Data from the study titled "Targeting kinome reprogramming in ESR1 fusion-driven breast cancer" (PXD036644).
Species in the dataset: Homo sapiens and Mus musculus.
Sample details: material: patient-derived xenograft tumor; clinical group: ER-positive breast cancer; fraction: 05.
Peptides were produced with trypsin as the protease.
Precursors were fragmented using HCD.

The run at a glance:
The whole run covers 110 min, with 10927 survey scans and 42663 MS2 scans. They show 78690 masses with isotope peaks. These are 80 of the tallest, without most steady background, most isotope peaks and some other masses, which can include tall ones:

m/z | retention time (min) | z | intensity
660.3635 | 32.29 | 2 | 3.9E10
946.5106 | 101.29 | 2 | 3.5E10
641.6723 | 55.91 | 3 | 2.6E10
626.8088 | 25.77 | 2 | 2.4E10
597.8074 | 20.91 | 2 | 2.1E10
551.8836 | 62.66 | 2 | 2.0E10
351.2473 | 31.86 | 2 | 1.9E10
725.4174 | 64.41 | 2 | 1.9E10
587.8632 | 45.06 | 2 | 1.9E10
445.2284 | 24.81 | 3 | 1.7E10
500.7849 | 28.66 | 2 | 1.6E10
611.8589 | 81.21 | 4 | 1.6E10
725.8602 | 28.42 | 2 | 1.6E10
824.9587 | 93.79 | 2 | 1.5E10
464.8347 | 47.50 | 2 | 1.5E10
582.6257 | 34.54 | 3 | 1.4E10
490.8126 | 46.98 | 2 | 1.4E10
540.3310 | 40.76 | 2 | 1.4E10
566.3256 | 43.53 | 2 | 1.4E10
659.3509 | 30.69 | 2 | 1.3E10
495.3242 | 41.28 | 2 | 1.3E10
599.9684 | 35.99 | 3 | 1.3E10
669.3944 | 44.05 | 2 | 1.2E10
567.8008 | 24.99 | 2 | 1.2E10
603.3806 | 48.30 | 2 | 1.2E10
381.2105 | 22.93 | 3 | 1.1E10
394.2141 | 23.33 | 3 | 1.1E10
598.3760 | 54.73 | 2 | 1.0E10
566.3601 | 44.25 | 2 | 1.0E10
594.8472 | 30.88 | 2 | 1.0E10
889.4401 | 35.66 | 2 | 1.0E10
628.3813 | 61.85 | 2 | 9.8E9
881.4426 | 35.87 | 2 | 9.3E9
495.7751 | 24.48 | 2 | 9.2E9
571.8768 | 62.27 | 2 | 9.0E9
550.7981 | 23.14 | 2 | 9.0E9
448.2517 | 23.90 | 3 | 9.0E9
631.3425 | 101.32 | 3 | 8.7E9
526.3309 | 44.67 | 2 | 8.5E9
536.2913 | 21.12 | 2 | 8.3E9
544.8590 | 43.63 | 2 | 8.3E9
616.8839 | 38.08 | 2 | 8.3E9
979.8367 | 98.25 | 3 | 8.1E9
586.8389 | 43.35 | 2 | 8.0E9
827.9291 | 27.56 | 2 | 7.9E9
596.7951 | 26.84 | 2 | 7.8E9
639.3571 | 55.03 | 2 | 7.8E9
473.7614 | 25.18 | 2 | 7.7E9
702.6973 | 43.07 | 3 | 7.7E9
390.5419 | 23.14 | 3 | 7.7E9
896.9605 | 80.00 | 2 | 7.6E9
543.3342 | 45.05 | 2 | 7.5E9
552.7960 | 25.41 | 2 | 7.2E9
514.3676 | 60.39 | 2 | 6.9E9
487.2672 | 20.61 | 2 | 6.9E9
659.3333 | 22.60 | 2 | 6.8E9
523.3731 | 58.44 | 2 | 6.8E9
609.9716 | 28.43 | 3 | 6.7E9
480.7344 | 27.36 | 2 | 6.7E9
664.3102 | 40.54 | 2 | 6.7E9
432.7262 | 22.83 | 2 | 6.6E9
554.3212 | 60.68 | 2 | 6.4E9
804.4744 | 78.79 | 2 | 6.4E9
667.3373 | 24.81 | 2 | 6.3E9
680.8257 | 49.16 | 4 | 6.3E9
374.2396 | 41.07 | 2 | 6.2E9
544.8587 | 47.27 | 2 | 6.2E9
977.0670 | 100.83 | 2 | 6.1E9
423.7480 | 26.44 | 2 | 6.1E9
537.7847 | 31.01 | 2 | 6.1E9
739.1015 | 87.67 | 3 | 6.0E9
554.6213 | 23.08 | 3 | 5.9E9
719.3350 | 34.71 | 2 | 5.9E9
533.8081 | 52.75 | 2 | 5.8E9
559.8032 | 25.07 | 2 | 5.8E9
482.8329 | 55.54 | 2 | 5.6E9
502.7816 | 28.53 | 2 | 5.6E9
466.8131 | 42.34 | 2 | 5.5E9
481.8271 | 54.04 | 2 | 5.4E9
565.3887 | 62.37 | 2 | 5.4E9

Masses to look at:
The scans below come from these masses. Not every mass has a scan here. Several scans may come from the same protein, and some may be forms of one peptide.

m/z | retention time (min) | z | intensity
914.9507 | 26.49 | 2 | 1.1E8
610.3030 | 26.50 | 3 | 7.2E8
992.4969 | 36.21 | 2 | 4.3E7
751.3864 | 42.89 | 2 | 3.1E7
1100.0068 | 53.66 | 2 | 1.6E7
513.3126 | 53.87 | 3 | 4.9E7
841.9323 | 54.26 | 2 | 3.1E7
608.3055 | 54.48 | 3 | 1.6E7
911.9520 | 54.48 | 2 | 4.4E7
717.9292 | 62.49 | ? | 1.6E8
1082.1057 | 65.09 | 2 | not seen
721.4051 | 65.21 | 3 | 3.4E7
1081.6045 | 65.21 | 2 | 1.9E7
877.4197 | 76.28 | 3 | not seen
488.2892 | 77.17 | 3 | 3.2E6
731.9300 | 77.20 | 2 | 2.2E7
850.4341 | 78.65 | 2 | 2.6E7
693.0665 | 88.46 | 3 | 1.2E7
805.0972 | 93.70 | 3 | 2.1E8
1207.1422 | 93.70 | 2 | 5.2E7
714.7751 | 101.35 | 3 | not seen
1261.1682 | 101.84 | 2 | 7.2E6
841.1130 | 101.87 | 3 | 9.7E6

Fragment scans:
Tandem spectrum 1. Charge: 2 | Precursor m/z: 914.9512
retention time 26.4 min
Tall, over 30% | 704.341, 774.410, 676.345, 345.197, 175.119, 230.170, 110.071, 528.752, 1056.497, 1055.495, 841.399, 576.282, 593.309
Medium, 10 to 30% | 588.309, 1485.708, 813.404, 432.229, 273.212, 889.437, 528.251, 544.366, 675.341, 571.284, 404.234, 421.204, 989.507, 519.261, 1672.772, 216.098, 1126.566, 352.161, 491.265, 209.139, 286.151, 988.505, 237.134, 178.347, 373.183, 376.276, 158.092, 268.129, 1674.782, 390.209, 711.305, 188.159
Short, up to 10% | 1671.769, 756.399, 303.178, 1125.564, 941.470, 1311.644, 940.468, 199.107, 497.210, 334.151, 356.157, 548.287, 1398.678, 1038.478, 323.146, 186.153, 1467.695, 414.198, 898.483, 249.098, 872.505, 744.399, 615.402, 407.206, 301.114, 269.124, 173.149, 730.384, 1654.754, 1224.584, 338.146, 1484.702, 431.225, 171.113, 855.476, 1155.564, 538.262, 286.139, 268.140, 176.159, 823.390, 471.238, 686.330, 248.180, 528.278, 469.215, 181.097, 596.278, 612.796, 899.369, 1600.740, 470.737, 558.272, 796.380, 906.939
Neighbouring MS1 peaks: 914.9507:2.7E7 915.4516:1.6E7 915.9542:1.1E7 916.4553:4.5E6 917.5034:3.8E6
Fragment assignments:
110.071,imm. H
158.092,y1-NH3
171.113,internal PT-CO
175.119,y1
181.097,internal PT-H2O
199.107,internal PT
209.139,internal HV-CO
216.098,internal SQ
230.170,cleaved tag
237.134,internal HV
268.129,internal SPT-H2O
286.139,internal SPT
286.151,y2-NH3
303.178,y2
323.146,internal GQH
345.197,b1
352.161,internal HVD
373.183,y3-NH3
390.209,y3
404.234,a2
414.198,internal PTSQ
432.229,b2
470.737,b7++
471.238,b7++ iso1
519.261,b3
528.251,b8++
548.287,a4
558.272,b4-H2O
571.284,y5-NH3
576.282,b4
588.309,y5
675.341,y6
676.345,a5
686.330,b5-H2O
704.341,b5
756.399,y7-H2O
774.410,y7
813.404,a6
823.390,b6-H2O
841.399,b6
889.437,y8
940.468,b7
941.470,b7 iso1
988.505,y9
1038.478,b8-NH3
1055.495,b8
1056.497,b8 iso1
1125.564,y10
1484.702,y14
What it could be:
1. [+229.1629]-DSSGQHVDVSPTSQR [very high]
From: Aconitate hydratase, mitochondrial (ACO2, Q99798)

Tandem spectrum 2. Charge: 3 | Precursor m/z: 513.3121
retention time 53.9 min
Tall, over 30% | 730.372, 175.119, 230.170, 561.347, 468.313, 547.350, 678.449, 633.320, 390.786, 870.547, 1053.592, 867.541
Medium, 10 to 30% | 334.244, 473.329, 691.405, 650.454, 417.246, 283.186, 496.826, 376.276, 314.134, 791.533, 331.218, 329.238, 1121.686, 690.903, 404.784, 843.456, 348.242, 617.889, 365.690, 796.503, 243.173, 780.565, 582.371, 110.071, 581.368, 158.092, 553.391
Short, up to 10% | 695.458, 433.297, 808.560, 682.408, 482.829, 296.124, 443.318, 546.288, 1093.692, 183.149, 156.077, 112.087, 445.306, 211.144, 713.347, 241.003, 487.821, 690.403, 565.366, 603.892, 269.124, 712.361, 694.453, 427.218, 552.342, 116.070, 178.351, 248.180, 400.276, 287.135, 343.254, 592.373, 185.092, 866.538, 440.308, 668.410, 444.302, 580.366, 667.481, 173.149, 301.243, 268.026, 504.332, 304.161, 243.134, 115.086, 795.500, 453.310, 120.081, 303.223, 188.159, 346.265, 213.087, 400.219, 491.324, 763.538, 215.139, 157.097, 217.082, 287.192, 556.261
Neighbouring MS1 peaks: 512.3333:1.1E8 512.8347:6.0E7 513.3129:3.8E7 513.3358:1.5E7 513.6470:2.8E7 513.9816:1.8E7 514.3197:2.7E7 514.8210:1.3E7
Fragment assignments:
112.087,imm. R-NH3
157.097,internal PS-CO
158.092,y1-NH3
175.119,y1
183.149,internal PL-CO
185.092,internal PS
211.144,internal PL
215.139,internal EL-CO
217.082,internal SE
230.170,cleaved tag
243.134,internal EL
243.173,b2++
283.186,b3-NH3++
287.135,y2-NH3
296.124,internal PSE-H2O
301.243,a1
304.161,y2
314.134,internal PSE
329.238,b1
348.242,b4++
365.690,y6++
400.219,y3-NH3
404.784,b5++
417.246,y3
427.218,internal LPSE
444.302,b6-H2O++
453.310,b6++
468.313,b2-NH3
487.821,b7-H2O++
496.826,b7++
546.288,y4
552.342,b8-H2O++
556.261,internal PSELE
561.347,b8++
565.366,b3-NH3
617.889,b9++
633.320,y5
678.449,b4-NH3
682.408,b10++
712.361,y6-H2O
713.347,y6-NH3
730.372,y6
780.565,a5
791.533,b5-NH3
808.560,b5
843.456,y7
1053.592,y9
1093.692,a8
1121.686,b8
What it could be:
1. [+229.1629]-VRPLLPSELER [very high]
From: Kinesin-like protein KIF20A (KIF20A, O95235)

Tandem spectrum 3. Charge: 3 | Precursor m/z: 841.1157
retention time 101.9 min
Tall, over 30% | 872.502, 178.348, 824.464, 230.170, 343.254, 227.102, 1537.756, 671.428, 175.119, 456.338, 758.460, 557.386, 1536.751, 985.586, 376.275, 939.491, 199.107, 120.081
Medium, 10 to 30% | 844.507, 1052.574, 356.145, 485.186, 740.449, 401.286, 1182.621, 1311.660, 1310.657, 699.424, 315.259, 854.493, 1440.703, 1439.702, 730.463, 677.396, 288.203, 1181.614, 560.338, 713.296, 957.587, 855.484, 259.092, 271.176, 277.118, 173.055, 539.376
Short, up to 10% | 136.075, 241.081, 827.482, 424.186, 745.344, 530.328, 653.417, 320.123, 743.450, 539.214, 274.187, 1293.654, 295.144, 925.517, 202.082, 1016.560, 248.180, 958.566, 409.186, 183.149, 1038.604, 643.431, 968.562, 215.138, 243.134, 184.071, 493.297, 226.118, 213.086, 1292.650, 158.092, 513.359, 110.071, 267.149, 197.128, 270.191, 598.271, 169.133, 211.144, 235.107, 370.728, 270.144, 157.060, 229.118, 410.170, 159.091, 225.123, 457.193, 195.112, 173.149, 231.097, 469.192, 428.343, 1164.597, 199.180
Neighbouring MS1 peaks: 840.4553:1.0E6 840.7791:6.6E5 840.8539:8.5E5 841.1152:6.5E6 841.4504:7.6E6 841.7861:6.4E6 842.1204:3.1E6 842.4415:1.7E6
Fragment assignments:
120.081,imm. F
158.092,y1-NH3
175.119,y1
183.149,internal LP-CO
184.071,internal NS-H2O
197.128,internal LT-H2O
199.107,internal PE-CO
202.082,internal NS
211.144,internal LP
215.138,internal LT
225.123,internal EL-H2O
227.102,internal PE
229.118,internal LD
230.170,cleaved tag
231.097,internal EE-CO
241.081,internal EE-H2O
243.134,internal EL
259.092,internal EE
267.149,internal FF-CO
270.191,y2-H2O
271.176,y2-NH3
277.118,internal FE
288.203,y2
295.144,internal FF
315.259,a1
343.254,b1
356.145,internal PEE
401.286,y3
410.170,internal DFF
424.186,internal FFE
428.343,a2
456.338,b2
485.186,internal PEEE
530.328,y4
539.214,internal DFFE
539.376,b3-H2O
557.386,b3
598.271,internal PEEEL
643.431,a4
653.417,b4-H2O
671.428,b4
677.396,y5
713.296,internal PEEELD
730.463,a5
740.449,b5-H2O
758.460,b5
824.464,y6
844.507,a6
854.493,b6-H2O
872.502,b6
939.491,y7
957.587,a7
968.562,b7-NH3
985.586,b7
1052.574,y8
1164.597,y9-NH3
1181.614,y9
1182.621,y9 iso1
1292.650,y10-H2O
1293.654,y10-H2O iso1
1310.657,y10
1311.660,y10 iso1
1439.702,y11
1440.703,y11 iso1
1536.751,y12
1537.756,y12 iso1
What it could be:
1. [+229.1629]-ILTNSNLPEEELDFFEILR [very high]
From: CCR4-NOT transcription complex subunit 7 (CNOT7, Q9UIV1)

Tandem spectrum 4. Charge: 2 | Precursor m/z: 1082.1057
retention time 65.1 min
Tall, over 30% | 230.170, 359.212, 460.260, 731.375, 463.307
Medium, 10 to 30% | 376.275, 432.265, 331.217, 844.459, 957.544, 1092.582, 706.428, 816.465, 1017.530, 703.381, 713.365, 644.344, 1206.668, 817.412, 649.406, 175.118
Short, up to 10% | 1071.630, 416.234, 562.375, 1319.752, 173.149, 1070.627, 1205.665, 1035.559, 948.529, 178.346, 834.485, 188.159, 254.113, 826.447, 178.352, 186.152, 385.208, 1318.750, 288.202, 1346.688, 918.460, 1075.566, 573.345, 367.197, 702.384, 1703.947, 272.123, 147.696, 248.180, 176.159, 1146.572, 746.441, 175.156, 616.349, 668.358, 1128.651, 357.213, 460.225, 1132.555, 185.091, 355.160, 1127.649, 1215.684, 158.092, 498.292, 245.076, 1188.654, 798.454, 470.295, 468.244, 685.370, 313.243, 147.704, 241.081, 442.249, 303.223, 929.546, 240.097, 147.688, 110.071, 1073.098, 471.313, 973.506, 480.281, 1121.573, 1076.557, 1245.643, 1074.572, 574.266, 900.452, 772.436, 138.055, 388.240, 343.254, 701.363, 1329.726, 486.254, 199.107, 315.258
Fragment assignments:
185.091,internal PS
199.107,internal TP
230.170,cleaved tag
254.113,internal PSS-H2O
272.123,internal PSS
331.217,a1
359.212,b1
376.275,y1
385.208,internal PSSI
432.265,a2
442.249,b2-H2O
460.260,b2
463.307,y2
498.292,internal PSSIL
562.375,y3
616.349,a4
644.344,b4
649.406,y4
703.381,a5
706.428,y5
713.365,b5-H2O
731.375,b5
816.465,a6
826.447,b6-H2O
834.485,y6
844.459,b6
929.546,a7
948.529,y7
957.544,b7
1035.559,y8
1070.627,b8
1071.630,b8 iso1
1073.098,prec-NH3++
1074.572,y9-H2O
1075.566,y9-H2O iso1
1092.582,y9
1127.649,b9
1128.651,b9 iso1
1205.665,y10
1206.668,y10 iso1
1318.750,y11
1319.752,y11 iso1
What it could be:
1. [+229.1629]-ETPSSILLGSNQGSVSK[+229.1629] picked at isotope +1 [very high]
From: Isoform 8 of MYND-type zinc finger-containing chromatin reader ZMYND8 (ZMYND8, Q9ULU4-8) (or a close relative)

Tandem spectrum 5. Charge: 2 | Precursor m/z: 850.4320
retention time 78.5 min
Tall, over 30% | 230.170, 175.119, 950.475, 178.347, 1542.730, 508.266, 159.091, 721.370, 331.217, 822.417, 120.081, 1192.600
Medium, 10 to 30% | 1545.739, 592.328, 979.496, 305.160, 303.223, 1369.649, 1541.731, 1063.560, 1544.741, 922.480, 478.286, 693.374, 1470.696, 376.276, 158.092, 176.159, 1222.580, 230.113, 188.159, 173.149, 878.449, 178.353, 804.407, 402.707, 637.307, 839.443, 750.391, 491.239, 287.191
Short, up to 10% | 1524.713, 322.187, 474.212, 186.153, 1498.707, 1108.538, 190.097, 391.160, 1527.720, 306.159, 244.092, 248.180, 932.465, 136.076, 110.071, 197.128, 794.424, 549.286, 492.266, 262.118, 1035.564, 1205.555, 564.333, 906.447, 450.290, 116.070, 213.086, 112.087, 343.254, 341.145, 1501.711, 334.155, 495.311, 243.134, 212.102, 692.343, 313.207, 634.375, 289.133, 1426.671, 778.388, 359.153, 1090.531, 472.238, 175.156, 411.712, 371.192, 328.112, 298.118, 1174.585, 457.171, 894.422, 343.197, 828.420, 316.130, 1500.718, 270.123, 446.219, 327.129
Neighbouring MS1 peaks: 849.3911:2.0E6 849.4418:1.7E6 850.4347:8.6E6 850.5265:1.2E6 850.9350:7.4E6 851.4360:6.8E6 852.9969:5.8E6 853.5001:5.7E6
Fragment assignments:
112.087,imm. R-NH3
120.081,imm. F
158.092,y1-NH3
159.091,imm. W
175.119,y1
212.102,internal TQ-H2O
230.113,internal TQ
230.170,cleaved tag
243.134,internal IE
244.092,internal NE
262.118,internal FN
298.118,internal EW-H2O
303.223,a1
305.160,y2-NH3
306.159,internal WF-CO
316.130,internal EW
322.187,y2
331.217,b1
334.155,internal WF
341.145,internal ETQ-H2O
343.197,internal TQI
359.153,internal ETQ
371.192,internal QIE
391.160,internal FNE
450.290,a2
472.238,internal ETQI
478.286,b2
491.239,y3-NH3
508.266,y3
564.333,a3
592.328,b3
637.307,y4
693.374,a4
721.370,b4
750.391,y5
794.424,a5
804.407,b5-H2O
822.417,b5
878.449,y6
922.480,a6
932.465,b6-H2O
950.475,b6
979.496,y7
1035.564,a7
1063.560,b7
1090.531,y8-H2O
1108.538,y8
1174.585,b8-H2O
1192.600,b8
1205.555,y9-NH3
1222.580,y9
1369.649,y10
What it could be:
1. [+229.1629]-TFNETQIEWFR [very high]
From: Aconitate hydratase, mitochondrial (ACO2, Q99798)

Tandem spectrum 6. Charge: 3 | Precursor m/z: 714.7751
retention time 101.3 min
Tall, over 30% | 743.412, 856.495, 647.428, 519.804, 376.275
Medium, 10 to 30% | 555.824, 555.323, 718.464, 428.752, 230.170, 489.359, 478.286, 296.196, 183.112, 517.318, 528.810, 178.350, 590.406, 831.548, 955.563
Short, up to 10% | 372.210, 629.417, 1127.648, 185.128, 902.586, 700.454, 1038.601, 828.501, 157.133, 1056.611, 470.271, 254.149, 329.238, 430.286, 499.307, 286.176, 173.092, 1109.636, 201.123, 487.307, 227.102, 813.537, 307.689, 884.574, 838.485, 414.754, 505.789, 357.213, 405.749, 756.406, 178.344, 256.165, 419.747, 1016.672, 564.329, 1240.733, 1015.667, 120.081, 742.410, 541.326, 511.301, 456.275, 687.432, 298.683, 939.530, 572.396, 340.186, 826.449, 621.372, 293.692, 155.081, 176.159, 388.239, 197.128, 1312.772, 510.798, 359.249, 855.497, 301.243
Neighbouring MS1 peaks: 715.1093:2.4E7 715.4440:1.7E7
Fragment assignments:
155.081,internal TA-H2O
157.133,internal AL-CO
173.092,internal TA
183.112,internal VT-H2O
185.128,internal AL
201.123,internal VT
227.102,internal PE
230.170,cleaved tag
256.165,internal ALA
286.176,internal TAL
301.243,a1
329.238,b1
340.186,internal PEI
357.213,internal TALA
359.249,y1-NH3
376.275,y1
430.286,b2
489.359,y2
499.307,b3-H2O
517.318,b3
572.396,y3-H2O
590.406,y3
629.417,y4-H2O
647.428,y4
700.454,y12++
718.464,y5
743.412,b5
813.537,y6-H2O
828.501,a6
831.548,y6
838.485,b6-H2O
856.495,b6
884.574,y7-H2O
902.586,y7
955.563,b7
1015.667,y8
1016.672,y8 iso1
1038.601,b8-H2O
1056.611,b8
1109.636,b9-H2O
1127.648,b9
1240.733,b10
What it could be:
1. [+229.1629]-VTSPEIVTALAIAGTLK[+229.1629] [very high]
From: Aconitate hydratase, mitochondrial (ACO2, Q99798)

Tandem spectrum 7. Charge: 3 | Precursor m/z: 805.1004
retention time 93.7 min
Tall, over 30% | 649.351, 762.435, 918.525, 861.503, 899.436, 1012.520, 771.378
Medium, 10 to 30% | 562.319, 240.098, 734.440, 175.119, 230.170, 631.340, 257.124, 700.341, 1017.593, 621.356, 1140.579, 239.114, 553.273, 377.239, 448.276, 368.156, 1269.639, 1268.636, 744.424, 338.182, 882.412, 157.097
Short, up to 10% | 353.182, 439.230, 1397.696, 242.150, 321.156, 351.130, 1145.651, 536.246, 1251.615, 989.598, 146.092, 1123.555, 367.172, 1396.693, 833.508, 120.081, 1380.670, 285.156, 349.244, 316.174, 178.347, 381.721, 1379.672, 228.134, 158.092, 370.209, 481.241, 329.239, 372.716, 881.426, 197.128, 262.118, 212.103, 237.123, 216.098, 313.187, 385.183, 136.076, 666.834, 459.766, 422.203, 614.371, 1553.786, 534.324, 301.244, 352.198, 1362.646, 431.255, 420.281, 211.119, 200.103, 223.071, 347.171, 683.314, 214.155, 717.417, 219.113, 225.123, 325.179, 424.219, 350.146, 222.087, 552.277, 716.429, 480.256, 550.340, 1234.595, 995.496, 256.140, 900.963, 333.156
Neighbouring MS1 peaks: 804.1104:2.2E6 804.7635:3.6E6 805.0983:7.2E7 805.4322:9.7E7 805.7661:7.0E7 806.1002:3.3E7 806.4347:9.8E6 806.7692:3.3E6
Fragment assignments:
120.081,imm. F
136.076,imm. Y
157.097,internal VG
158.092,y1-NH3
175.119,y1
200.103,internal QA
214.155,internal QL-CO
216.098,internal NT
219.113,internal AF
228.134,internal VQ
230.170,cleaved tag
242.150,internal QL
257.124,internal QQ
262.118,internal FN
285.156,internal GVQ
313.187,internal LQA
321.156,y2-NH3
333.156,internal AFN
338.182,y2
347.171,internal QAF
349.244,a1
370.209,internal QQL
377.239,b1
385.183,internal QQQ
420.281,a2
422.203,y3-NH3
439.230,y3
448.276,b2
534.324,a3
536.246,y4-NH3
553.273,y4
562.319,b3
621.356,a4
631.340,b4-H2O
649.351,b4
683.314,y5-NH3
700.341,y5
734.440,a5
744.424,b5-H2O
762.435,b5
771.378,y6
833.508,a6
861.503,b6
881.426,y7-H2O
882.412,y7-NH3
899.436,y7
918.525,b7
989.598,a8
995.496,y8-NH3
1012.520,y8
1017.593,b8
1123.555,y9-NH3
1140.579,y9
1145.651,b9
1251.615,y10-NH3
1268.636,y10
1269.639,y10 iso1
1379.672,y11-NH3
1380.670,y11-NH3 iso1
1396.693,y11
1397.696,y11 iso1
What it could be:
1. [+229.1629]-FANSLVGVQQQLQAFNTYR [very high]
From: Spectrin beta chain, non-erythrocytic 1 (SPTBN1, Q01082)

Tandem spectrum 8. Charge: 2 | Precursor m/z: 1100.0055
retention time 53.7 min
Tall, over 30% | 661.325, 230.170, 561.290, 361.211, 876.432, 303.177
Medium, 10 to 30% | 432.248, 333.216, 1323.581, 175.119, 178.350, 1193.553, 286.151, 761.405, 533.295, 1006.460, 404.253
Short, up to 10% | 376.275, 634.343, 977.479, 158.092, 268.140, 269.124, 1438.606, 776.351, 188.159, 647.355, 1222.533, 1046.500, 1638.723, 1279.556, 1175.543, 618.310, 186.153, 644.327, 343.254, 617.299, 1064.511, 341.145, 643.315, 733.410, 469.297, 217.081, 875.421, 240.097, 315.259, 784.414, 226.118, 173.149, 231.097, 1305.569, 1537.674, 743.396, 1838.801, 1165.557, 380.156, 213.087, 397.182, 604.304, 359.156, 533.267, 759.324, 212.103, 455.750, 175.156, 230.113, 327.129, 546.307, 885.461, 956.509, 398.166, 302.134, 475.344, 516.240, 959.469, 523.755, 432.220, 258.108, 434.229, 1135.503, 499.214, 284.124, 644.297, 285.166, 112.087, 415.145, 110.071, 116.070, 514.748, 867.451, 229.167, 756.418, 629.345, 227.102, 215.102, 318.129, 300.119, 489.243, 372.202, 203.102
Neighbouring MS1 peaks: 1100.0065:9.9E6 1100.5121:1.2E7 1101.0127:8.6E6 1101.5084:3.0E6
Fragment assignments:
112.087,imm. R-NH3
158.092,y1-NH3
175.119,y1
203.102,internal ET-CO
212.103,internal GAT-H2O
213.087,internal ET-H2O
215.102,internal VD
217.081,internal DT
230.113,internal GAT
230.170,cleaved tag
231.097,internal ET
240.097,internal EQ-H2O
258.108,internal EQ
284.124,internal AET-H2O
285.166,y2-H2O
286.151,y2-NH3
300.119,internal TSE-H2O
302.134,internal AET
303.177,y2
318.129,internal TSE
333.216,a1
341.145,internal TEQ-H2O
359.156,internal TEQ
361.211,b1
404.253,a2
432.220,y3
432.248,b2
516.240,y4-NH3
533.267,y4
533.295,a3
561.290,b3
604.304,y5
643.315,y6-H2O
644.297,y6-NH3
644.327,b4-H2O
661.325,y6
733.410,a5
743.396,b5-H2O
759.324,y7-NH3
761.405,b5
776.351,y7
875.421,y8
876.432,b6
959.469,b7-H2O
977.479,b7
1006.460,y9
1046.500,b8-H2O
1064.511,b8
1135.503,y10
1165.557,a9
1175.543,b9-H2O
1193.553,b9
1222.533,y11
1305.569,y12-H2O
1323.581,y12
1438.606,y13
1537.674,y14
1638.723,y15
1838.801,y17
What it could be:
1. [+229.1629]-MAETVDTSEMVN[+0.9840]GATEQR [very high]
From: Spectrin beta chain, non-erythrocytic 1 (SPTBN1, Q01082)

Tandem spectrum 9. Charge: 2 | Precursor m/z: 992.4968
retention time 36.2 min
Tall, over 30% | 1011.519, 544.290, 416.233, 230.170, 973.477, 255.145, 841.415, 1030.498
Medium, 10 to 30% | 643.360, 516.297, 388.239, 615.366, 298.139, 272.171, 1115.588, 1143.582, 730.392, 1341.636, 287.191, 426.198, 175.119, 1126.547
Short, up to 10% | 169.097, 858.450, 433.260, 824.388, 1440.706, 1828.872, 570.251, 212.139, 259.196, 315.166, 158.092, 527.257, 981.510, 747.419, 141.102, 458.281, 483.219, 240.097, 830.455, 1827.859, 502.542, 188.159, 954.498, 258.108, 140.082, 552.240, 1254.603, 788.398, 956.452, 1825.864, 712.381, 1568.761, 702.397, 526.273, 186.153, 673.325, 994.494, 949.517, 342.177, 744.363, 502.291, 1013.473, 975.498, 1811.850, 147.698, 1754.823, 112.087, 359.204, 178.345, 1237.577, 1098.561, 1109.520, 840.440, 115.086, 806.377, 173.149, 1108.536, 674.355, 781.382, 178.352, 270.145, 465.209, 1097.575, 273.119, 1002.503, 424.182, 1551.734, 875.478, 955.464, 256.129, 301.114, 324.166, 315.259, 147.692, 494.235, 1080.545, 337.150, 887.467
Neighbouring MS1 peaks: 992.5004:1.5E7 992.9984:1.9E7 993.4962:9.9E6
Fragment assignments:
112.087,imm. R-NH3
141.102,internal PA-CO
158.092,y1-NH3
169.097,internal PA
175.119,y1
230.170,cleaved tag
240.097,internal EQ-H2O
255.145,y2-NH3
258.108,internal EQ
259.196,a1
272.171,y2
273.119,internal QGS
287.191,b1
298.139,internal PAE
301.114,internal QN[+0.9840]G
315.166,internal QVS
342.177,y3-NH3
359.204,y3
388.239,a2
416.233,b2
426.198,internal PAEQ
483.219,internal PAEQG
516.297,a3
544.290,b3
570.251,internal PAEQGS
615.366,a4
643.360,b4
673.325,y6
702.397,a5
712.381,b5-H2O
730.392,b5
744.363,y7
824.388,y8-NH3
830.455,a6
840.440,b6-H2O
841.415,y8
858.450,b6
954.498,y9
955.464,b7-H2O
956.452,b7-NH3
973.477,b7
994.494,y10-NH3
1002.503,a8
1011.519,y10
1013.473,b8-NH3
1030.498,b8
1108.536,y11-H2O
1109.520,y11-NH3
1115.588,a9
1126.547,y11
1143.582,b9
1237.577,y12-NH3
1254.603,y12
1341.636,y13
1440.706,b12
1551.734,b13-NH3
1568.761,b13
What it could be:
1. [+229.1629]-GEQVSQN[+0.9840]GLPAEQGSPR [very high]
From: Spectrin beta chain, non-erythrocytic 1 (SPTBN1, Q01082)

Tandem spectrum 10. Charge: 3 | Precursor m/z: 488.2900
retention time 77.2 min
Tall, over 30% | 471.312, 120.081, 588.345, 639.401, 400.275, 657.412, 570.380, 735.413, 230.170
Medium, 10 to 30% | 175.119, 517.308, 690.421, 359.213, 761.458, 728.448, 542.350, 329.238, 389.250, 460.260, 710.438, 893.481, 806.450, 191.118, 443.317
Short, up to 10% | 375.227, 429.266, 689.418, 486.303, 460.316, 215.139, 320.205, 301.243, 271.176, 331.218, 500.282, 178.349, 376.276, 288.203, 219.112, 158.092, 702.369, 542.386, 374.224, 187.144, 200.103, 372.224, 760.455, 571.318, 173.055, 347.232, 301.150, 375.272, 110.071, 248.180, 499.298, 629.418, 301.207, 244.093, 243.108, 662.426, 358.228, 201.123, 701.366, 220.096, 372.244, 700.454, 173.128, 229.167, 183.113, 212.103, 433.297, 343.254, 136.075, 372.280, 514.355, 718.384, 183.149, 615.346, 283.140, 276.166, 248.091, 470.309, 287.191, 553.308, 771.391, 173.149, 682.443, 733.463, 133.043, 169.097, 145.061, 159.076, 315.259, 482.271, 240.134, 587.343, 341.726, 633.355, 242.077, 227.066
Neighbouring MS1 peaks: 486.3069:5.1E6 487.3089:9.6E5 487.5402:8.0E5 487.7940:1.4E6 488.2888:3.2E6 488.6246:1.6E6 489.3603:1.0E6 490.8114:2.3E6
Fragment assignments:
120.081,imm. F
158.092,y1-NH3
159.076,internal SA
175.119,y1
187.144,internal TL-CO
191.118,internal AF-CO
200.103,internal AQ
215.139,internal TL
219.112,internal AF
230.170,cleaved tag
271.176,y2-NH3
283.140,internal AQT-H2O
288.203,y2
301.150,internal AQT
301.243,a1
329.238,b1
372.224,y3-NH3
372.280,a2
389.250,y3
400.275,b2
443.317,a3
471.312,b3
499.298,y4-H2O
500.282,y4-NH3
517.308,y4
542.386,a4
570.380,b4
571.318,y5-NH3
588.345,y5
629.418,a5
639.401,b5-H2O
657.412,b5
700.454,a6
710.438,b6-H2O
718.384,y6-NH3
728.448,b6
735.413,y6
806.450,y7
893.481,y8
What it could be:
1. [+229.1629]-VAAVSAFAQTLR [very high]
From: Transcription factor RFX3 (RFX3, P48380)

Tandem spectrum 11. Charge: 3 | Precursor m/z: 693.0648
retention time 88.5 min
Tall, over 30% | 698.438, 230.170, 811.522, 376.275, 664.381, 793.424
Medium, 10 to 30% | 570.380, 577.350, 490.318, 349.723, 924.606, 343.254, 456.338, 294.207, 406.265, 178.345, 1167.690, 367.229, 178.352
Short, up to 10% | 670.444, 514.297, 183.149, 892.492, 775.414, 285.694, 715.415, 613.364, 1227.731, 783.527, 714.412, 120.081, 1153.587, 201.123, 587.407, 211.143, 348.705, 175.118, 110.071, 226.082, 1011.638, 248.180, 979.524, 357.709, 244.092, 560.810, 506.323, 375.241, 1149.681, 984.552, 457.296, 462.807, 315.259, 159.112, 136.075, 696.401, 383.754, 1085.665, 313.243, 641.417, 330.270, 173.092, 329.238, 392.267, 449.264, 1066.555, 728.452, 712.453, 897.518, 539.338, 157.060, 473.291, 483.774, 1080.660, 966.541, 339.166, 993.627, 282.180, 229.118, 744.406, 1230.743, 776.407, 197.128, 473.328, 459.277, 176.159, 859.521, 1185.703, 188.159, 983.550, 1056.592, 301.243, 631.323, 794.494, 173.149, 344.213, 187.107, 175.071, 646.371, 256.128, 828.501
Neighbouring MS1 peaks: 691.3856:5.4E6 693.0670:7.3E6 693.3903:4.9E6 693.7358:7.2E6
Fragment assignments:
157.060,internal SS-H2O
159.112,internal SV-CO
175.071,internal SS
187.107,internal SV
201.123,internal LS
229.118,internal VE
230.170,cleaved tag
315.259,a1
343.254,b1
376.275,y1
456.338,b2
473.291,y2-NH3
490.318,y2
570.380,b3
577.350,y3
646.371,y4-H2O
664.381,y4
670.444,a4
698.438,b4
775.414,y5-H2O
783.527,a5
793.424,y5
794.494,b5-NH3
811.522,b5
892.492,y6
924.606,b6
979.524,y7
993.627,b7-H2O
1011.638,b7
1066.555,y8
1080.660,b8-H2O
1153.587,y9
1167.690,b9-H2O
1185.703,b9
What it could be:
1. [+229.1629]-LLNQILSSSVESSNK[+229.1629] [very high]
From: Histone-lysine N-methyltransferase ASH1L (ASH1L, Q9NR48)

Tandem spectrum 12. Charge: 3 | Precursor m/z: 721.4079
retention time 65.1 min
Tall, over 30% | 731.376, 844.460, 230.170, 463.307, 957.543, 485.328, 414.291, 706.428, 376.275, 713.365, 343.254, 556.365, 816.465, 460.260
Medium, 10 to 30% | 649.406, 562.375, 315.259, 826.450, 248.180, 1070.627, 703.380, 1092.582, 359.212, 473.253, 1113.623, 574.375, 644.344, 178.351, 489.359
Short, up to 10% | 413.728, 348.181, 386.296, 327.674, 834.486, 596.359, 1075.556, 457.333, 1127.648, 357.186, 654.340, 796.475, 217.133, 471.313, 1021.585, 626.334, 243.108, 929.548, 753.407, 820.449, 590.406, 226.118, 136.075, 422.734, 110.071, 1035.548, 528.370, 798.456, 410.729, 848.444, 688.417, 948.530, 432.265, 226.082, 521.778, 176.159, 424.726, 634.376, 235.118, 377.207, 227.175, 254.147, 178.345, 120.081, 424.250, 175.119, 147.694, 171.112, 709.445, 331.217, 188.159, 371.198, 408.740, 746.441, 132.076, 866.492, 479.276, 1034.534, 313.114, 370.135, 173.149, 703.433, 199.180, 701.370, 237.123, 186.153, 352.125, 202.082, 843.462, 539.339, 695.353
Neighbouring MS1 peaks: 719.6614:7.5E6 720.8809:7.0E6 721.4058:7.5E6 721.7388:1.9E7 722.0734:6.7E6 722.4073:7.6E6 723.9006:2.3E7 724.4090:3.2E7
Fragment assignments:
171.112,internal LG
199.180,internal IL-CO
202.082,internal SN
227.175,internal IL
230.170,cleaved tag
243.108,internal NQ
331.217,a1
359.212,b1
376.275,y1
408.740,y6-H2O++
432.265,a2
460.260,b2
463.307,y2
562.375,y3
626.334,b4-H2O
644.344,b4
649.406,y4
688.417,y5-H2O
703.380,a5
706.428,y5
713.365,b5-H2O
731.376,b5
816.465,a6
826.450,b6-H2O
834.486,y6
843.462,y15-NH3++
844.460,b6
929.548,a7
948.530,y7
957.543,b7
1070.627,b8
1075.556,y9-NH3
1092.582,y9
1127.648,b9
What it could be:
1. [+229.1629]-ETPSSILLGSNQGSVSK[+229.1629] [very high]
From: Isoform 8 of MYND-type zinc finger-containing chromatin reader ZMYND8 (ZMYND8, Q9ULU4-8) (or a close relative)

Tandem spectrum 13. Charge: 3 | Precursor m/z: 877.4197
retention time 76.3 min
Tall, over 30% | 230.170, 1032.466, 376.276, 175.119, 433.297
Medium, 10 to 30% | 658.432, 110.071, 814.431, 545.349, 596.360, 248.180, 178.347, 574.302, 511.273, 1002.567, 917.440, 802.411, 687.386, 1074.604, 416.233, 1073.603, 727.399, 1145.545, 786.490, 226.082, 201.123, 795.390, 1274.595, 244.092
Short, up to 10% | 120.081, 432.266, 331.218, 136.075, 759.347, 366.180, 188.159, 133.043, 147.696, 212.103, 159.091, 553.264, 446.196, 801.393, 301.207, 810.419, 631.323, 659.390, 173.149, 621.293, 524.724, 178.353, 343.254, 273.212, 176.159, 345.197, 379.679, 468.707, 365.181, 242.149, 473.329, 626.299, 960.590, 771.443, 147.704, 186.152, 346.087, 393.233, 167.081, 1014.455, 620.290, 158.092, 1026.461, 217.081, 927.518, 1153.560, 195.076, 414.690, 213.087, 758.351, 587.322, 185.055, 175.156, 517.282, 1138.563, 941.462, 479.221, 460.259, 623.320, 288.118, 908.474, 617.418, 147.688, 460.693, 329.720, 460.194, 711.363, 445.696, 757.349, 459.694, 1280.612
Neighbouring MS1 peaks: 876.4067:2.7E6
Fragment assignments:
136.075,imm. Y
230.170,cleaved tag
273.212,a1
301.207,b1
346.087,internal DDD
376.276,y1
416.233,b2
433.297,y2
517.282,b3
574.302,b4
596.360,y3
659.390,a5
687.386,b5
727.399,y4
802.411,b6
814.431,y5
917.440,b7
927.518,y6
1014.455,b8-H2O
1032.466,b8
1145.545,b9
1274.595,b10
What it could be:
1. [+229.1629]-ADTGLDDDIENEADISMYGK[+229.1629] [very high]
From: Kinesin-like protein KIF20A (KIF20A, O95235)
Probably mixed in: [+229.1629]-YC[+57.0215]LELTEAGLK[+229.1629], 2+, precursor 877.99. Ions: b2 553.264, y4 617.418, b4 795.390, b5 908.474, y7 960.590, b7 1138.563

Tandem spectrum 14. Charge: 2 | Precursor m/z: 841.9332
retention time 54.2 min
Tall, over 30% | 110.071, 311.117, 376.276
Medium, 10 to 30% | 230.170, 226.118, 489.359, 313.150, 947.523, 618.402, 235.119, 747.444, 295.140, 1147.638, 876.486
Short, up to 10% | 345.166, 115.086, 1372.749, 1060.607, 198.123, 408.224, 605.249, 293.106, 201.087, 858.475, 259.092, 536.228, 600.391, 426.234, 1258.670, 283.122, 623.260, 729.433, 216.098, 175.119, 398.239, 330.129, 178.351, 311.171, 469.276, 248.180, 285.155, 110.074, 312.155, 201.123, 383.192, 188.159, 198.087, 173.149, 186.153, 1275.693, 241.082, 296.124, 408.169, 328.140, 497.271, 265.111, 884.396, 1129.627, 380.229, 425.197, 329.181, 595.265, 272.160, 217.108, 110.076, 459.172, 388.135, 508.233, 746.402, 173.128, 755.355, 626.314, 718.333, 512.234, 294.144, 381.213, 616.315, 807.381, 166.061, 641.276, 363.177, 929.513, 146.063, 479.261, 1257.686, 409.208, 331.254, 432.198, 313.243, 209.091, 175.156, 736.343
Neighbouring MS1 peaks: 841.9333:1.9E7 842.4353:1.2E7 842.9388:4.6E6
Fragment assignments:
110.071,imm. H
146.063,a1
173.128,internal SL-CO
198.087,internal QS-H2O
198.123,internal PQ-CO
201.087,internal AE
201.123,internal SL
216.098,internal QS
226.118,internal PQ
230.170,cleaved tag
235.119,internal HP
241.082,internal EE-H2O
259.092,internal EE
272.160,internal SLA
283.122,a2
293.106,b2-H2O
295.140,internal PQS-H2O
311.117,b2
311.171,internal QSL-H2O
313.150,internal PQS
329.181,internal QSL
330.129,internal AEE
363.177,internal HPQ
376.276,y1
388.135,internal EEE
408.169,b3
426.234,internal PQSL
459.172,internal AEEE
489.359,y2
497.271,internal PQSLA
508.233,a4
536.228,b4
595.265,a5
600.391,y3-H2O
605.249,b5-H2O
618.402,y3
623.260,b5
626.314,internal PQSLAE
718.333,b6-H2O
729.433,y4-H2O
736.343,b6
746.402,y11-H2O++
747.444,y4
807.381,b7
858.475,y5-H2O
876.486,y5
929.513,y6-H2O
947.523,y6
1060.607,y7
1129.627,y8-H2O
1147.638,y8
1257.686,y9-H2O
1258.670,y9-NH3
1275.693,y9
1372.749,y10
What it could be:
1. [+42.0106]-MHPQSLAEEEIK[+229.1629] [very high]
From: Isoform 8 of MYND-type zinc finger-containing chromatin reader ZMYND8 (ZMYND8, Q9ULU4-8) (or a close relative)

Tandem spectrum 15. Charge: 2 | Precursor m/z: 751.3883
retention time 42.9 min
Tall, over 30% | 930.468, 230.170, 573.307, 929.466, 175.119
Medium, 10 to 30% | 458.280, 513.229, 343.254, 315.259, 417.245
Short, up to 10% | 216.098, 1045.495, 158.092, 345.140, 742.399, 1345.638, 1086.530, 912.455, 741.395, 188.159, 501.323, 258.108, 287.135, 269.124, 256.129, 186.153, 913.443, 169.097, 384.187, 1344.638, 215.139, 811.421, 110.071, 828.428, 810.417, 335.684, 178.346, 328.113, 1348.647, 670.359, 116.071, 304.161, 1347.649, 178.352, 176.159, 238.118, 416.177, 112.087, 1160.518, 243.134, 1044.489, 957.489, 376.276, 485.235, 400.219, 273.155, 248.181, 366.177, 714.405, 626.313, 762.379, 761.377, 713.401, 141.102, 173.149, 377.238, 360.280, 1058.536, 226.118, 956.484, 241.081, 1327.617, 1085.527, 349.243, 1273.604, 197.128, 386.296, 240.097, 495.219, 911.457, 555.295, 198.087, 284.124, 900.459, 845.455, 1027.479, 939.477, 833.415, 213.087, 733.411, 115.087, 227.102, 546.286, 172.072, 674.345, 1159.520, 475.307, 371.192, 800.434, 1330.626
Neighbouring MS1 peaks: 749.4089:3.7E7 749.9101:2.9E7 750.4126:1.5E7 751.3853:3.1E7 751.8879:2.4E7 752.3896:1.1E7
Fragment assignments:
112.087,imm. R-NH3
158.092,y1-NH3
175.119,y1
230.170,cleaved tag
238.118,internal PAS-H2O
256.129,internal PAS
284.124,internal DPA
287.135,y2-NH3
304.161,y2
315.259,a1
328.113,internal DDP
343.254,b1
345.140,internal SQE
371.192,internal QEI
384.187,internal PASQ
400.219,y3-NH3
416.177,internal ASQE
417.245,y3
458.280,b2
513.229,internal PASQE
546.286,y4
555.295,b3-H2O
573.307,b3
626.313,internal PASQEI
670.359,b4
674.345,y5
713.401,a5
741.395,b5
761.377,y6
800.434,a6
810.417,b6-H2O
811.421,b6-H2O iso1
828.428,b6
911.457,y8-H2O
929.466,y8
956.484,b7
1044.489,y9
1085.527,b8
1159.520,y10
What it could be:
1. [+229.1629]-LDDPASQEIER [very high]
From: Aconitate hydratase, mitochondrial (ACO2, Q99798)

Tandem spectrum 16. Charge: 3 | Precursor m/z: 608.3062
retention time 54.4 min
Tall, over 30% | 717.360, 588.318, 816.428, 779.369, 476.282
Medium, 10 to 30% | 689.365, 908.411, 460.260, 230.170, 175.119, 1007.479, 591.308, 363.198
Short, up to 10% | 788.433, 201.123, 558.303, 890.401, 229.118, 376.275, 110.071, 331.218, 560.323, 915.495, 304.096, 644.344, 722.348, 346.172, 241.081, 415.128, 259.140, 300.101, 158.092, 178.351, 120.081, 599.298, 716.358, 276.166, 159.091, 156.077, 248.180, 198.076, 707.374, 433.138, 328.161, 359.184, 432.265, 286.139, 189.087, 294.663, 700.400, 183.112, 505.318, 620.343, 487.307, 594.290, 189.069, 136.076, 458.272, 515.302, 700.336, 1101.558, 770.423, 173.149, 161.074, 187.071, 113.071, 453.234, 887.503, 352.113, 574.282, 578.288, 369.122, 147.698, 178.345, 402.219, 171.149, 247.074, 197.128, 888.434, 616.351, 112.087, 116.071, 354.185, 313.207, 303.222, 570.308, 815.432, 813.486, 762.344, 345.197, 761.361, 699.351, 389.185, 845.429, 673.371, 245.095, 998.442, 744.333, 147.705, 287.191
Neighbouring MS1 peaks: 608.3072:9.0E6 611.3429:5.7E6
Fragment assignments:
112.087,imm. R-NH3
158.092,y1-NH3
161.074,internal GM-CO
175.119,y1
183.112,internal IS-H2O
187.071,internal EG
189.069,internal GM
189.087,internal ST
201.123,internal IS
229.118,internal EV
230.170,cleaved tag
247.074,internal MD
259.140,y2-NH3
276.166,y2
286.139,internal VEG
303.222,a1
304.096,internal GMD
331.218,b1
346.172,y3-NH3
363.198,y3
432.265,a2
433.138,internal EGMD
458.272,y4-H2O
460.260,b2
476.282,y4
560.323,a3
570.308,b3-H2O
574.282,y5-NH3
588.318,b3
591.308,y5
689.365,a4
699.351,b4-H2O
700.336,b4-NH3
717.360,b4
722.348,y6
761.361,y7-H2O
762.344,y7-NH3
779.369,y7
788.433,a5
816.428,b5
887.503,a6
890.401,y8-H2O
908.411,y8
915.495,b6
1007.479,y9
1101.558,b8
What it could be:
1. [+229.1629]-TEQEVVEGMDISTR [very high]
From: Isoform 8 of MYND-type zinc finger-containing chromatin reader ZMYND8 (ZMYND8, Q9ULU4-8) (or a close relative)

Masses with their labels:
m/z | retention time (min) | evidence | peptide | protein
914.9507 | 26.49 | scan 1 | [+229.1629]-DSSGQHVDVSPTSQR | ACO2
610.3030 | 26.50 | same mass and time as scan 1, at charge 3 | [+229.1629]-DSSGQHVDVSPTSQR | ACO2
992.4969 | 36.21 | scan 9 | [+229.1629]-GEQVSQN[+0.9840]GLPAEQGSPR | SPTBN1
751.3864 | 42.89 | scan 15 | [+229.1629]-LDDPASQEIER | ACO2
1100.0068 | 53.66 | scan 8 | [+229.1629]-MAETVDTSEMVN[+0.9840]GATEQR | SPTBN1
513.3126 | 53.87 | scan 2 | [+229.1629]-VRPLLPSELER | KIF20A
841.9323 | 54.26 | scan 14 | [+42.0106]-MHPQSLAEEEIK[+229.1629] | ZMYND8 (or a close relative)
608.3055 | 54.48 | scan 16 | [+229.1629]-TEQEVVEGMDISTR | ZMYND8 (or a close relative)
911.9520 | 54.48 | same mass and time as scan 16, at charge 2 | [+229.1629]-TEQEVVEGMDISTR | ZMYND8 (or a close relative)
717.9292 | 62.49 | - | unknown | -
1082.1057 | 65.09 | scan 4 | [+229.1629]-ETPSSILLGSNQGSVSK[+229.1629] picked at isotope +1 | ZMYND8 (or a close relative)
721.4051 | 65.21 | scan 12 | [+229.1629]-ETPSSILLGSNQGSVSK[+229.1629] | ZMYND8 (or a close relative)
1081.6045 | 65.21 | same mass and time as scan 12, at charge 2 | [+229.1629]-ETPSSILLGSNQGSVSK[+229.1629] | ZMYND8 (or a close relative)
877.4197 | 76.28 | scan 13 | [+229.1629]-ADTGLDDDIENEADISMYGK[+229.1629] | KIF20A
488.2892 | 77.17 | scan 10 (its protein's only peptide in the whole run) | [+229.1629]-VAAVSAFAQTLR | RFX3 (rests on one peptide)
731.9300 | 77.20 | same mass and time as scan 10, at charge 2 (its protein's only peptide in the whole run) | [+229.1629]-VAAVSAFAQTLR | RFX3 (rests on one peptide)
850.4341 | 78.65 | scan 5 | [+229.1629]-TFNETQIEWFR | ACO2
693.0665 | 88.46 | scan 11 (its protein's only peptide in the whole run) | [+229.1629]-LLNQILSSSVESSNK[+229.1629] | ASH1L (rests on one peptide)
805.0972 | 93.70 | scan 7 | [+229.1629]-FANSLVGVQQQLQAFNTYR | SPTBN1
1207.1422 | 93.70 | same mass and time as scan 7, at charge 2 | [+229.1629]-FANSLVGVQQQLQAFNTYR | SPTBN1
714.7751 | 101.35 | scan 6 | [+229.1629]-VTSPEIVTALAIAGTLK[+229.1629] | ACO2
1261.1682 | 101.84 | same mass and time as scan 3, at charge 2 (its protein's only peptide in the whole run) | [+229.1629]-ILTNSNLPEEELDFFEILR | CNOT7 (rests on one peptide)
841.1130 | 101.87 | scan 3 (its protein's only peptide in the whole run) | [+229.1629]-ILTNSNLPEEELDFFEILR | CNOT7 (rests on one peptide)

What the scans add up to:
- Scans 1, 5, 6 and 15: 4 peptides of Aconitate hydratase, mitochondrial (ACO2, Q99798). These scans cover residues 74-84, 490-506, 550-564 and 757-767 of its 780 residues.
- Scans 2 and 13: 2 peptides of Kinesin-like protein KIF20A (KIF20A, O95235). These scans cover residues 71-81 and 541-560 of its 890 residues.
- Scans 4, 12, 14 and 16: 3 peptides of Isoform 8 of MYND-type zinc finger-containing chromatin reader ZMYND8 (ZMYND8, Q9ULU4-8). These scans cover residues 1-26 and 1021-1037 of its 1107 residues. Each could also come from a close relative.
- Scans 7, 8 and 9: 3 peptides of Spectrin beta chain, non-erythrocytic 1 (SPTBN1, Q01082). These scans cover residues 330-348 and 2124-2158 of its 2364 residues.